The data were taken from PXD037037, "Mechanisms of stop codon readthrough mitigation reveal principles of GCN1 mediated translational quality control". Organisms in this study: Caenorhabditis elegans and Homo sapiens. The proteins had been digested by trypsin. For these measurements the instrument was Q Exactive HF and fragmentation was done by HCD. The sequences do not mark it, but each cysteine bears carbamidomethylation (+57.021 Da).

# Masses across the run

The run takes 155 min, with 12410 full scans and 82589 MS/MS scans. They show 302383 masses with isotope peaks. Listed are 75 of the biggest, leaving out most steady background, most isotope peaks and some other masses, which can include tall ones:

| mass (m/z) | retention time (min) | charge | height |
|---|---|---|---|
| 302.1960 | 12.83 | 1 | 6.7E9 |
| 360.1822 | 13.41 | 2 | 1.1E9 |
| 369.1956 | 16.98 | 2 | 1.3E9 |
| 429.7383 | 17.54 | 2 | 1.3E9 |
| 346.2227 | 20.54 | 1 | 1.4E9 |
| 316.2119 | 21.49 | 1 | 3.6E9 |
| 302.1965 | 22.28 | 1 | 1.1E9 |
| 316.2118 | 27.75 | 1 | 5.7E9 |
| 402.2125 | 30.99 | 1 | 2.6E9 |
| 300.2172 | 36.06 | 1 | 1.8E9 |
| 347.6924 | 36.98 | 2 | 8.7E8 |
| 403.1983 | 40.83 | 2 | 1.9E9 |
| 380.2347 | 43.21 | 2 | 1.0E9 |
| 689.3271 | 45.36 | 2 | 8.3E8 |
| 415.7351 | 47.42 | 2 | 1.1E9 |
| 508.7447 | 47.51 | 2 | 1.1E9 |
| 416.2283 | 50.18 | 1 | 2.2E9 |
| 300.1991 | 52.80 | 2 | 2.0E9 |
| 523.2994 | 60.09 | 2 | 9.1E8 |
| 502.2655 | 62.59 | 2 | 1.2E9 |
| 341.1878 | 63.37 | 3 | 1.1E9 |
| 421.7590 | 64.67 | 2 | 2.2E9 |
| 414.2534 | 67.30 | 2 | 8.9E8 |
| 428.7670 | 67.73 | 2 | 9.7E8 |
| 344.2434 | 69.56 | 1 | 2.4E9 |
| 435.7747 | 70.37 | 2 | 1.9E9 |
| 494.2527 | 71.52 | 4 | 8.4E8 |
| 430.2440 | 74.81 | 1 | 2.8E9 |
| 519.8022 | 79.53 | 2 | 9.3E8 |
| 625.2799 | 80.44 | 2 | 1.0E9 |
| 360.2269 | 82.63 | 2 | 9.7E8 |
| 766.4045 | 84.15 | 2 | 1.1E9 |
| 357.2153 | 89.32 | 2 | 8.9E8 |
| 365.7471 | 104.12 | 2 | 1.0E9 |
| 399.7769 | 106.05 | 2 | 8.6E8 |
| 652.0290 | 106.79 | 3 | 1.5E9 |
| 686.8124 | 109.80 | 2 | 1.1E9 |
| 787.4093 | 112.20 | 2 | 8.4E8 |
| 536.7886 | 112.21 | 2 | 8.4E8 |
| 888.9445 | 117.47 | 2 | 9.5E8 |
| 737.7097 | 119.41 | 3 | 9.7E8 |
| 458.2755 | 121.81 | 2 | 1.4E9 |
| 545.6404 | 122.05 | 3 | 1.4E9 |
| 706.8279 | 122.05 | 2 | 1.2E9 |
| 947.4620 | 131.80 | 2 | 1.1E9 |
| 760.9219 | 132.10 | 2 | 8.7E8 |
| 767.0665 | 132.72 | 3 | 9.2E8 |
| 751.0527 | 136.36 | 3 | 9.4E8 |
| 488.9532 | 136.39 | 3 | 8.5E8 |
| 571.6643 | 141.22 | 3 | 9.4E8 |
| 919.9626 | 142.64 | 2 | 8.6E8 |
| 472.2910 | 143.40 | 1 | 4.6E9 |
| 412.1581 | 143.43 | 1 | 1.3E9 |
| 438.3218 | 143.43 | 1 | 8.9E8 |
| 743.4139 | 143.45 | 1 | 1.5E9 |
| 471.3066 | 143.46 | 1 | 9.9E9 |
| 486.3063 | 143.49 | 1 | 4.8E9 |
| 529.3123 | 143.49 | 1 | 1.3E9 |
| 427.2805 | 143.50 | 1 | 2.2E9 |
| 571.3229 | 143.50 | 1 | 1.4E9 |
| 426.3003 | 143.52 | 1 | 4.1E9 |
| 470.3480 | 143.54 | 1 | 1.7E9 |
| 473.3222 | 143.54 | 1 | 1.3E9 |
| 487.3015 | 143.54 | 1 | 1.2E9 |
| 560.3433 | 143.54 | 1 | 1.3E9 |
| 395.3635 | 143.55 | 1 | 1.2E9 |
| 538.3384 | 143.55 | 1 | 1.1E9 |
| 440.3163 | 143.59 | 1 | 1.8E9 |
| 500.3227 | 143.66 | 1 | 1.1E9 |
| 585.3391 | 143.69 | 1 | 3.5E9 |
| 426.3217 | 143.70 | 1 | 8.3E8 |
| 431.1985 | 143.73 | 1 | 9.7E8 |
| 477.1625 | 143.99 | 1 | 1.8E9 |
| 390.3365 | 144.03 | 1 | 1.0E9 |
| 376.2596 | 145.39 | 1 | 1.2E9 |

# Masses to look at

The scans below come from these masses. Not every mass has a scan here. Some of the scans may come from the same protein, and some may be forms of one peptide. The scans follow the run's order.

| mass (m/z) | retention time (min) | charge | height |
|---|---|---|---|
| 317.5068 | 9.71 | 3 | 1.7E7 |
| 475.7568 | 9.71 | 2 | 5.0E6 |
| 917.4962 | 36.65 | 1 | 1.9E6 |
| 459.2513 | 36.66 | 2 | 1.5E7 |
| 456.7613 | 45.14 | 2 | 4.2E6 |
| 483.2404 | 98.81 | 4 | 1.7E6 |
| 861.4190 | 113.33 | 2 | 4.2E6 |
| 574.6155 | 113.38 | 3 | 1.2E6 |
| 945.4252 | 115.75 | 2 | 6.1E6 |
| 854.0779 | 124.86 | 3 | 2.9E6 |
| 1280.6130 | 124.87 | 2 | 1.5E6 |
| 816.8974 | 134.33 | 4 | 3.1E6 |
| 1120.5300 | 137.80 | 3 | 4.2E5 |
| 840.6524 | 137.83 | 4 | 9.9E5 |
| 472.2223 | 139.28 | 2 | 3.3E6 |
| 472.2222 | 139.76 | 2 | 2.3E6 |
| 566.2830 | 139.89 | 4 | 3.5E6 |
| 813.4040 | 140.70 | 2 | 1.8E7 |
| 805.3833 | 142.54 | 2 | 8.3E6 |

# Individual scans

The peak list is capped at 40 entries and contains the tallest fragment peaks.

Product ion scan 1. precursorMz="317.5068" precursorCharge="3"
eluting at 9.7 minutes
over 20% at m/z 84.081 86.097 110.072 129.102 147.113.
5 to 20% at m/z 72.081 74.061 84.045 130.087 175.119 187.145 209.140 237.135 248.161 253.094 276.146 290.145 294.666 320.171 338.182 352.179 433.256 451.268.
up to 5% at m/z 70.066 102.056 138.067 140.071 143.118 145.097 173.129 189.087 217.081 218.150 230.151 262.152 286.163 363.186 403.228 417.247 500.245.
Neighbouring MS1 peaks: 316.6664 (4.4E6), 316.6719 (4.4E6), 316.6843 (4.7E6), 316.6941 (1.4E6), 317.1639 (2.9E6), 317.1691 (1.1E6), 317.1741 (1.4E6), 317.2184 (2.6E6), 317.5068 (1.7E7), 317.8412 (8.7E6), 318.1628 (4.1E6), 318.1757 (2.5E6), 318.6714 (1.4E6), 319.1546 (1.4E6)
Candidates, best first:
* HVTIHDTK [99%]
Labelled peaks: Imm-V at 72.081, y1++ at 74.061, Imm-K-NH3 at 84.081, Imm-L/I at 86.097, Imm-H at 110.072, y1-H2O at 129.102, y1-NH3 at 130.087, y1 at 147.113, int DT-CO at 189.087, a2 at 209.140, int DT at 217.081, y2-H2O at 230.151, b2 at 237.135, y2 at 248.161, int HD at 253.094, b5++ at 294.666, b3-H2O at 320.171, b3 at 338.182, b6++ at 352.179, y3 at 363.186, b4-H2O at 433.256, b4 at 451.268, y4 at 500.245

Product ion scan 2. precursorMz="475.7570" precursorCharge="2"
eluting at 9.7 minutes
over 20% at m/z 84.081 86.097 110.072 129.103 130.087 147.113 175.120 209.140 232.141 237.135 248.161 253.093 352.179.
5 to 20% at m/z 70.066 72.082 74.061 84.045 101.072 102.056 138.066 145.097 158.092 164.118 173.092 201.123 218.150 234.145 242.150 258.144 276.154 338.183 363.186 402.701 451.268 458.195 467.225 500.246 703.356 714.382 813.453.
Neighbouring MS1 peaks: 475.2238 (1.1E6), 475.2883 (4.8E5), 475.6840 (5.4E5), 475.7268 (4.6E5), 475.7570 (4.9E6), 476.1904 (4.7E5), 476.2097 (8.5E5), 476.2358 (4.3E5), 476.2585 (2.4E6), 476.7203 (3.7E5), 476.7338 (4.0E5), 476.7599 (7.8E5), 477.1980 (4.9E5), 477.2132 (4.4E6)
The same neutral mass as scan 1, in a different charge state and at about the same time. Recurring here: scan 1's b2, b3, b4, b6++, y1, y2, y3 and y4.
Candidates, best first:
* HVTIHDTK [99%]
Labelled peaks: Imm-V at 72.082, Imm-T at 74.061, Imm-K-NH3 at 84.081, Imm-L/I at 86.097, Imm-H at 110.072, y1-H2O at 129.103, y1-NH3 at 130.087, y1 at 147.113, int VT at 201.123, a2 at 209.140, b2 at 237.135, y2 at 248.161, int HD at 253.093, b3 at 338.183, b6++ at 352.179, y3 at 363.186, b7++ at 402.701, b4 at 451.268, int TIHD at 467.225, y4 at 500.246, b6 at 703.356, y6 at 714.382, y7 at 813.453

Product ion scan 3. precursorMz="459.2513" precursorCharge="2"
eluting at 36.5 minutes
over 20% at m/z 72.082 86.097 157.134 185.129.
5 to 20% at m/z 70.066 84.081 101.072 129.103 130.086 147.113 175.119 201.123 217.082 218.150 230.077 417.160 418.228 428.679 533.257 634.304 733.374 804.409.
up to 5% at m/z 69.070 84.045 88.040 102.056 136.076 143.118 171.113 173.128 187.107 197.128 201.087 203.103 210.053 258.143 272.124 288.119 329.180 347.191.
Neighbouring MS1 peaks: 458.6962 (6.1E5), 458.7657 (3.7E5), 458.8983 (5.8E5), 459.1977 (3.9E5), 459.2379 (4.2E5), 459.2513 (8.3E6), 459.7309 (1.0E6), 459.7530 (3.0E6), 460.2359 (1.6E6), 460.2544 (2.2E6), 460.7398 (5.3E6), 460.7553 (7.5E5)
Candidates, best first:
* IAVTDAEAK [99%]
Labelled peaks: Imm-V at 72.082, Imm-E-H2O at 84.045, Imm-K-NH3 at 84.081, Imm-L/I at 86.097, Imm-D at 88.040, Imm-E at 102.056, y1-H2O at 129.103, y1-NH3 at 130.086, int AV-CO at 143.118, y1 at 147.113, a2 at 157.134, int AV at 171.113, b2 at 185.129, int AE at 201.087, y2-NH3 at 201.123, int TD at 217.082, y2 at 218.150, int AEA at 272.124, int TDA at 288.119, y3-H2O at 329.180, y3 at 347.191, int TDAE at 417.160, y4 at 418.228, y5 at 533.257, y6 at 634.304, y7 at 733.374, y8 at 804.409

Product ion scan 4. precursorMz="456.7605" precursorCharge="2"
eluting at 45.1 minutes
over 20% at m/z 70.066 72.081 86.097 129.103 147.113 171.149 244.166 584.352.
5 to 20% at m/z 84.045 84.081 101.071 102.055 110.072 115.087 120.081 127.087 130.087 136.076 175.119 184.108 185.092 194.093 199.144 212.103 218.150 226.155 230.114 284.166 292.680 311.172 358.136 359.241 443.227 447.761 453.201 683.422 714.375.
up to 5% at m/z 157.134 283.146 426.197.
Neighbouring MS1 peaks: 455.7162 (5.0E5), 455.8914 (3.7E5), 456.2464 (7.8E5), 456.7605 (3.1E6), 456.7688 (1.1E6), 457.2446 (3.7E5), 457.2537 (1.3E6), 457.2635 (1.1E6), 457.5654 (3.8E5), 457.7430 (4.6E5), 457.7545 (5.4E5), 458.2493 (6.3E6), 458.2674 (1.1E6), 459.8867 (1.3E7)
Candidates, best first:
* VVDANGIPK [90%]
Labelled peaks: Imm-P at 70.066, Imm-V at 72.081, Imm-K-NH3 at 84.081, Imm-L/I at 86.097, y1-H2O at 129.103, y1-NH3 at 130.087, y1 at 147.113, a2 at 171.149, b2 at 199.144, y2-H2O at 226.155, y2 at 244.166, int DANG at 358.136, parent-H2O++ at 447.761, y7 at 714.375

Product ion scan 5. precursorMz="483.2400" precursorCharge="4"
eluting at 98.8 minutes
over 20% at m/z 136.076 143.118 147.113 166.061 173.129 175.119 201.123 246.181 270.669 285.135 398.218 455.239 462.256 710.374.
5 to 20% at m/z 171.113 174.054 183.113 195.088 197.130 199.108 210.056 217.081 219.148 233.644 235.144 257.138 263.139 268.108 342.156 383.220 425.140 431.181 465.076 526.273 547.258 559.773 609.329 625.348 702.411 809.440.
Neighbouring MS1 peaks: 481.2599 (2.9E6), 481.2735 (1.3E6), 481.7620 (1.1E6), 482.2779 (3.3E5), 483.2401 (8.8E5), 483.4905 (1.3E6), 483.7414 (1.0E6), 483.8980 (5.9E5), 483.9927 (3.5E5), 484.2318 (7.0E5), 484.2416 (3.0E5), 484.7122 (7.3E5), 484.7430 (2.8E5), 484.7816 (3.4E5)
Candidates, best first:
* LFHGLEDGDHVTFSEVK [99%]
Labelled peaks: y1 at 147.113, y2 at 246.181, int FHG at 342.156, b3 at 398.218, int DGDH at 425.140, b4 at 455.239, y4 at 462.256, y10++ at 559.773, y5 at 609.329, y6 at 710.374, y7 at 809.440

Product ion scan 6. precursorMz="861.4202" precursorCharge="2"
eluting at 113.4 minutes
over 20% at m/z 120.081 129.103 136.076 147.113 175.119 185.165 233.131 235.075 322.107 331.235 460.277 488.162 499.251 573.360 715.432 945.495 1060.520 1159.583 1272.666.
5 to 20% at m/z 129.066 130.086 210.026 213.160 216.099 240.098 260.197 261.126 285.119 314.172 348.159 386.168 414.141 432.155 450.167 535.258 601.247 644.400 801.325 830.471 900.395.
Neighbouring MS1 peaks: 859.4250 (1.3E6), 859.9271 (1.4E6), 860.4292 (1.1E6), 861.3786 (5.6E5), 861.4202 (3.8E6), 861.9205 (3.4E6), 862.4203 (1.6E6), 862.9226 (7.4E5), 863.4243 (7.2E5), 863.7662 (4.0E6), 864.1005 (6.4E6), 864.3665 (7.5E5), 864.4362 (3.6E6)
Candidates, best first:
* GASSM[Oxidation]IVDDDAAIEALK [99%]
Labelled peaks: b2 at 129.066, y1-H2O at 129.103, y1-NH3 at 130.086, y1 at 147.113, int IV-CO at 185.165, int IV at 213.160, b3 at 216.099, int M[Oxidation]I-CO at 233.131, int SM[Oxidation] at 235.075, y2 at 260.197, int M[Oxidation]I at 261.126, b4-H2O at 285.119, int AIE at 314.172, int SSM[Oxidation] at 322.107, y3 at 331.235, int SM[Oxidation]I at 348.159, b5-CH4SO at 386.168, b5-H2O at 432.155, b5 at 450.167, y4 at 460.277, b6-CH4SO at 499.251, y5 at 573.360, y6 at 644.400, y7 at 715.432, y8 at 830.471, y9 at 945.495, y10 at 1060.520, y11 at 1159.583, y12 at 1272.666

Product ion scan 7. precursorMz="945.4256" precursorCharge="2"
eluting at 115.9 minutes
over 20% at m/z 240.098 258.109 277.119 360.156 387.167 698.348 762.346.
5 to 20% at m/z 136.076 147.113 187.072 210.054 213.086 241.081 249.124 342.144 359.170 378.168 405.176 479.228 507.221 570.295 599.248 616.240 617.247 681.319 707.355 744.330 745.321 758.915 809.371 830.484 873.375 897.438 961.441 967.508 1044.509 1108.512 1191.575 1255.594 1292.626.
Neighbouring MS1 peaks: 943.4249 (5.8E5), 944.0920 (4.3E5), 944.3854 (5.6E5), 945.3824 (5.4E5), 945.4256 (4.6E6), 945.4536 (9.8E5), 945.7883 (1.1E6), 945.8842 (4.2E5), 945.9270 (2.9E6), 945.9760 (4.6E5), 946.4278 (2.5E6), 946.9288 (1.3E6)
Candidates, best first:
* EQFETFFAQPGEM[Oxidation]ANK [99%]
Labelled peaks: y1 at 147.113, int GE at 187.072, b2-H2O at 240.098, b2-NH3 at 241.081, int TF at 249.124, b2 at 258.109, int FE at 277.119, int FET-H2O at 360.156, int FET at 378.168, b3-H2O at 387.167, b3 at 405.176, y4 at 479.228, int PGEM[Oxidation]AN at 616.240, y7-CH4SO at 698.348, y7-H2O at 744.330, y7-NH3 at 745.321, y7 at 762.346, y8-NH3 at 873.375, y9-CH4SO at 897.438, y9 at 961.441, y10-CH4SO at 1044.509, y10 at 1108.512, y11-CH4SO at 1191.575, y12-CH4SO at 1292.626

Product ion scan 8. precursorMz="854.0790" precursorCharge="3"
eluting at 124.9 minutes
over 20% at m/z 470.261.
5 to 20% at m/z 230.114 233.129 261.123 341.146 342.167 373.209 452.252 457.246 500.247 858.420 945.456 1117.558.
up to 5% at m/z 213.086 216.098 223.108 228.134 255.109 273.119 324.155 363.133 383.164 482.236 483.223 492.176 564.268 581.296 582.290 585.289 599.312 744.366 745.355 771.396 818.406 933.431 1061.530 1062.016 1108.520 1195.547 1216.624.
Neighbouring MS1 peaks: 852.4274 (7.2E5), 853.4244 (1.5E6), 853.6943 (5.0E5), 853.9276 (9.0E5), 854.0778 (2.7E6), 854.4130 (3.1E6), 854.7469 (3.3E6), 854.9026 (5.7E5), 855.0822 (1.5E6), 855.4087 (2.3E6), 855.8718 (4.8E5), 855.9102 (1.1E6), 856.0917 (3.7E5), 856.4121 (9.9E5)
Candidates, best first:
* GNTQVVYPYLTESYSSSVDPPEK [99%]
Labelled peaks: int DP at 213.086, int NT at 216.098, int QV at 228.134, int TQ at 230.114, int YP-CO at 233.129, b3-H2O at 255.109, int YP at 261.123, b3 at 273.119, int PPE at 324.155, y3 at 373.209, b4-H2O at 383.164, y4-H2O at 452.252, y4 at 470.261, b5-H2O at 482.236, b5-NH3 at 483.223, b5 at 500.247, b6-NH3 at 582.290, y5 at 585.289, b6 at 599.312, b7-H2O at 744.366, b7-NH3 at 745.355, y7 at 771.396, y8 at 858.420, y9 at 945.456, y10 at 1108.520, b10-H2O at 1117.558, y11 at 1195.547
Probable co-eluting peptide: M[Oxidation]SQEVAIDALGDEWK, 2+, precursor 854.40. Ions: b3 at 363.133, b4 at 492.176, y7 at 818.406, y8 at 933.431, y11 at 1216.624

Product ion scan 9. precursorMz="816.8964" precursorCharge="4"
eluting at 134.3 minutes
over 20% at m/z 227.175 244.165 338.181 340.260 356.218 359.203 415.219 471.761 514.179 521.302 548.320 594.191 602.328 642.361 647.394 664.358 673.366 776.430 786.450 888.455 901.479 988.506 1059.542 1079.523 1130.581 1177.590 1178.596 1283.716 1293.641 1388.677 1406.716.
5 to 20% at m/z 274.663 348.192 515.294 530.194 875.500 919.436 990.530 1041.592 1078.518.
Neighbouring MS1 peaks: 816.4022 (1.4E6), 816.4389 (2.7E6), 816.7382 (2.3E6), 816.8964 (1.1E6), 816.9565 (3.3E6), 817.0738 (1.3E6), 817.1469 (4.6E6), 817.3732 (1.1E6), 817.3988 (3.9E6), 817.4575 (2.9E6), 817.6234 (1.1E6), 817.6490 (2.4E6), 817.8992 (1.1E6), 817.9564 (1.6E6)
Candidates, best first:
* SLHPSVHALVLEPM[Oxidation]M[Oxidation]SDPDGEDVEVPYIR [90%]
Labelled peaks: y4++ at 274.663, b3 at 338.181, b8++ at 415.219, b9++ at 471.761, int PDGED at 514.179, b10++ at 521.302, y4 at 548.320, int PM[Oxidation]M[Oxidation]SD at 594.191, b12++ at 642.361, y5 at 647.394, y6 at 776.430, y7 at 875.500, y8 at 990.530, b10 at 1041.592, b12 at 1283.716, y12 at 1388.677
Probable co-eluting peptide: LLIYAASDLASGVPSR, 2+, precursor 816.96. Ions: b2 at 227.175, b3 at 340.260, y3 at 359.203, y5 at 515.294, y6 at 602.328, y7 at 673.366, y8 at 786.450, y9 at 901.479, y10 at 988.506, y11 at 1059.542, y12 at 1130.581, y13 at 1293.641

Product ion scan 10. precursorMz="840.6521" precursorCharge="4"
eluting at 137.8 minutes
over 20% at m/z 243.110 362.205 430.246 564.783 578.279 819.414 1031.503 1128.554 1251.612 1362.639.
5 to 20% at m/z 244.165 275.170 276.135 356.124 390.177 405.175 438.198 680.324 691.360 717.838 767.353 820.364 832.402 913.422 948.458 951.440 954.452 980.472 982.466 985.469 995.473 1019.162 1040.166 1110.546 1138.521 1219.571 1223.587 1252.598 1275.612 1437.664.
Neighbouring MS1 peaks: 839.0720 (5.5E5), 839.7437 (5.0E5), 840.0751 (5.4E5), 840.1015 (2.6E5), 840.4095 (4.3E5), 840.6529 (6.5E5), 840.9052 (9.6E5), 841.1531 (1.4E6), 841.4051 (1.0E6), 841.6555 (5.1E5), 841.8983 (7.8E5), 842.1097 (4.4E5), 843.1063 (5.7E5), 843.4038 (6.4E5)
Candidates, best first:
* NQFQELYHNNIAQM[Oxidation]LHSFPPDQLTDSGAK [90%]
Labelled peaks: b2 at 243.110, y3 at 275.170, int QF at 276.135, y4 at 362.205, b3 at 390.177, int FQE at 405.175, int PPDQ at 438.198, y11++ at 564.783, y6 at 578.279, y7 at 691.360, y8 at 819.414, y10 at 1031.503, y11-H2O at 1110.546, y11 at 1128.554, y12 at 1275.612, y13 at 1362.639

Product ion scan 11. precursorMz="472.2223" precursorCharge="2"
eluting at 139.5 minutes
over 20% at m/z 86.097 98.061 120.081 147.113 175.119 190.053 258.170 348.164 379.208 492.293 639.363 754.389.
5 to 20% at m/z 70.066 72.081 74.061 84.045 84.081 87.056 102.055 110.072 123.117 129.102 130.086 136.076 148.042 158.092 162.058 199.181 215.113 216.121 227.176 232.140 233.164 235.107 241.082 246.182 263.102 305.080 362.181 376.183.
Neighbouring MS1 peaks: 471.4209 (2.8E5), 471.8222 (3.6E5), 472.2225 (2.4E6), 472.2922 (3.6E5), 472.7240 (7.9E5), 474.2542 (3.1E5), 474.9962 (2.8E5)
Candidates, best first:
* [Acetyl]-M[Oxidation]DFLFGR [99%]
Labelled peaks: Imm-L/I at 86.097, Imm-F at 120.081, y1-NH3 at 158.092, a1 at 162.058, y1 at 175.119, b1 at 190.053, y2-NH3 at 215.113, y2 at 232.140, int DF-CO at 235.107, b2-CH4SO at 241.082, int DF at 263.102, b2 at 305.080, y3-NH3 at 362.181, y3 at 379.208, y4 at 492.293, y5 at 639.363, y6 at 754.389

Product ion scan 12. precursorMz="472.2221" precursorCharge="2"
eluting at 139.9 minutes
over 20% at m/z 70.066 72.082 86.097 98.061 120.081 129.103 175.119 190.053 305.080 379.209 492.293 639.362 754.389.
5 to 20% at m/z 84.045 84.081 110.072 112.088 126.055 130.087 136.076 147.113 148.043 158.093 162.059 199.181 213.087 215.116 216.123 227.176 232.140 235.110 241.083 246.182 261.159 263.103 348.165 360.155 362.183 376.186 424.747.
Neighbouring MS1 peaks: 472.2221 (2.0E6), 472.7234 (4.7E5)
Same precursor as scan 11 and at about the same time. Shared peaks include scan 11's b1, b2, y1, y2, y3, y4, y5 and y6.
Candidates, best first:
* [Acetyl]-M[Oxidation]DFLFGR [99%]
Labelled peaks: Imm-L/I at 86.097, Imm-R-NH3 at 112.088, Imm-F at 120.081, y1-NH3 at 158.093, a1 at 162.059, y1 at 175.119, b1 at 190.053, y2-NH3 at 215.116, y2 at 232.140, int DF-CO at 235.110, b2-CH4SO at 241.083, int FL at 261.159, int DF at 263.103, b2 at 305.080, y3-NH3 at 362.183, int DFL at 376.186, y3 at 379.209, y4 at 492.293, y5 at 639.362, y6 at 754.389

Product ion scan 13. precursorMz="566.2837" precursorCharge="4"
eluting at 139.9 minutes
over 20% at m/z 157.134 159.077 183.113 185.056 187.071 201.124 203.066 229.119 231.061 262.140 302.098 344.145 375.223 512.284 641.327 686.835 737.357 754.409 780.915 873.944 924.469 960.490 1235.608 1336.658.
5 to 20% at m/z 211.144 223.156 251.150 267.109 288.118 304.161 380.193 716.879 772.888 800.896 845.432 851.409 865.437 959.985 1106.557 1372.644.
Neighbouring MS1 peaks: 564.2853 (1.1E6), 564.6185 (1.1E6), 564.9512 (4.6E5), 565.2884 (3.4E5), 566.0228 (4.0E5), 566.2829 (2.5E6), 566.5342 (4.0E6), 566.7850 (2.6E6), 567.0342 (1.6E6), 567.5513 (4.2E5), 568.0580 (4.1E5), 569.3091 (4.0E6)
Candidates, best first:
* IDDATGEQVREFFIEHIDK [99%]
Labelled peaks: int TG at 159.077, int DA at 187.071, a2 at 201.124, int DD-CO at 203.066, int HI-CO at 223.156, b2 at 229.119, int DD at 231.061, int HI at 251.150, y2 at 262.140, int EH at 267.109, int DAT at 288.118, int DDA at 302.098, b3 at 344.145, y3 at 375.223, int IEH at 380.193, y4 at 512.284, y5 at 641.327, y11++ at 716.879, y6 at 754.409, y12++ at 780.915, y13++ at 845.432, y14-NH3++ at 865.437, y14++ at 873.944, y15++ at 924.469, y16++ at 959.985, y16++ 13C at 960.490

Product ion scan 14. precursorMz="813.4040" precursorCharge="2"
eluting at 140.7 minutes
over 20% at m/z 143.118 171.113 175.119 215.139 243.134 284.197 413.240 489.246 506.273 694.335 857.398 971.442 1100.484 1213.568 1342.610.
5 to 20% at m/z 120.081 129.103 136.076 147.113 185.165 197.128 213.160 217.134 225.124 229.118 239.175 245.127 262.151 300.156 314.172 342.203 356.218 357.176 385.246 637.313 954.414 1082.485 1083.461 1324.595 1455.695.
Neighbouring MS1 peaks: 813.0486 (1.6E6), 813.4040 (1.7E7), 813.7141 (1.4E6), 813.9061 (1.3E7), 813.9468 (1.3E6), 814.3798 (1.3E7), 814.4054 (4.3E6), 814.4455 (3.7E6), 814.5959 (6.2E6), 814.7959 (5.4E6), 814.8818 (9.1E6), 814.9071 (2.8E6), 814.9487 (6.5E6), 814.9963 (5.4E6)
Candidates, best first:
* AVIELENYGMPFSR [99%]
Labelled peaks: Imm-F at 120.081, Imm-Y at 136.076, a2 at 143.118, b2 at 171.113, y1 at 175.119, int VI-CO at 185.165, int VI at 213.160, int IE-CO at 215.139, int IE-H2O at 225.124, int IE at 243.134, y2-NH3 at 245.127, y2 at 262.151, b3 at 284.197, int VIE at 342.203, int IEL at 356.218, int LEN at 357.176, a4 at 385.246, b4 at 413.240, y4-NH3 at 489.246, y4 at 506.273, y5 at 637.313, y6 at 694.335, y7 at 857.398, y8-NH3 at 954.414, y8 at 971.442, y9-NH3 at 1083.461, y9 at 1100.484, y10 at 1213.568, y11-H2O at 1324.595, y11 at 1342.610, y12 at 1455.695

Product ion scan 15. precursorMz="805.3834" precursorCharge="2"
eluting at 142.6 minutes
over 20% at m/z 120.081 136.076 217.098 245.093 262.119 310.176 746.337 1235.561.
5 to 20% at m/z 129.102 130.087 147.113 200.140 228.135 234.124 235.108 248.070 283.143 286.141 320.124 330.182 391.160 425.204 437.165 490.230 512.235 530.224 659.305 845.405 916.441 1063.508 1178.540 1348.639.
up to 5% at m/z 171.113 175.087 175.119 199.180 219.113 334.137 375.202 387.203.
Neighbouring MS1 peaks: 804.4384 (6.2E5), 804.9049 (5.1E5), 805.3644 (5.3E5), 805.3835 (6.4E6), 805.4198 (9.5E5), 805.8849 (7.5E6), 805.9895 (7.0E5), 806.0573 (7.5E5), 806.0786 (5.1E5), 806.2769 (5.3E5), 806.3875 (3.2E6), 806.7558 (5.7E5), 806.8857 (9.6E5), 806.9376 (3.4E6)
Candidates, best first:
* FNIGDFAVSFSDYK [99%]
Labelled peaks: Imm-F at 120.081, y1-H2O at 129.102, y1-NH3 at 130.087, Imm-Y at 136.076, y1 at 147.113, int IG at 171.113, int NI-CO at 200.140, int SF-H2O at 217.098, int FA at 219.113, int NI at 228.135, a2 at 234.124, int SF at 235.108, b2-NH3 at 245.093, b2 at 262.119, int IGD at 286.141, y2 at 310.176, int GDF at 320.124, int DFA at 334.137, b3 at 375.202, int GDFA at 391.160, y3 at 425.204, int SFSD at 437.165, y4 at 512.235, b5-NH3 at 530.224, y5 at 659.305, y6 at 746.337, y7 at 845.405, y8 at 916.441, y9 at 1063.508, y10 at 1178.540, y11 at 1235.561, y12 at 1348.639

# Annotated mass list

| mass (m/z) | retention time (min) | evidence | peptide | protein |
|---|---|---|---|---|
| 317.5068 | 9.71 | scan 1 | HVTIHDTK | uba-1 |
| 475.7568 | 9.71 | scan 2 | HVTIHDTK | uba-1 |
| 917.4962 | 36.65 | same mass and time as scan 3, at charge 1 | IAVTDAEAK | uba-1 |
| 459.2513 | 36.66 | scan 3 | IAVTDAEAK | uba-1 |
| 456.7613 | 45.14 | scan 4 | VVDANGIPK | uba-1 |
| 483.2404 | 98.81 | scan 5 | LFHGLEDGDHVTFSEVK | uba-1 |
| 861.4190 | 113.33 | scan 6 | GASSM[Oxidation]IVDDDAAIEALK | uba-1 |
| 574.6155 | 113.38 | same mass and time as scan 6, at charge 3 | GASSM[Oxidation]IVDDDAAIEALK | uba-1 |
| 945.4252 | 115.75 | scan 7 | EQFETFFAQPGEM[Oxidation]ANK | uba-1 |
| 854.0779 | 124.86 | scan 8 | GNTQVVYPYLTESYSSSVDPPEK | uba-1 |
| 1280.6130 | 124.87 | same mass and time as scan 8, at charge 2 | GNTQVVYPYLTESYSSSVDPPEK | uba-1 |
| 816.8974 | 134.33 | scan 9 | SLHPSVHALVLEPM[Oxidation]M[Oxidation]SDPDGEDVEVPYIR | uba-1 |
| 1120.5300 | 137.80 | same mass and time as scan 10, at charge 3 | NQFQELYHNNIAQM[Oxidation]LHSFPPDQLTDSGAK | uba-1 |
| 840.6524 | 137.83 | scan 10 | NQFQELYHNNIAQM[Oxidation]LHSFPPDQLTDSGAK | uba-1 |
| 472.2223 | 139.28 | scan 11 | [Acetyl]-M[Oxidation]DFLFGR | vps-2 |
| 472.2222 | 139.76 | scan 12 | [Acetyl]-M[Oxidation]DFLFGR | vps-2 |
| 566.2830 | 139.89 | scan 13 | IDDATGEQVREFFIEHIDK | uba-1 |
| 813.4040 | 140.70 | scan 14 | AVIELENYGMPFSR | sdha-1 |
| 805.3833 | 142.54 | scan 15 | FNIGDFAVSFSDYK | uba-1 |

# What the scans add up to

- Scans 1, 2, 3, 4, 5, 6, 7, 8, 9, 10, 13 and 15: 11 peptides of E1 ubiquitin-activating enzyme (uba-1, Q27481). These scans cover residues 151-158, 261-279, 290-306, 327-340, 654-676, 699-714, 762-790, 857-865, 871-887, 969-977 and 1082-1110 of its 1113 residues.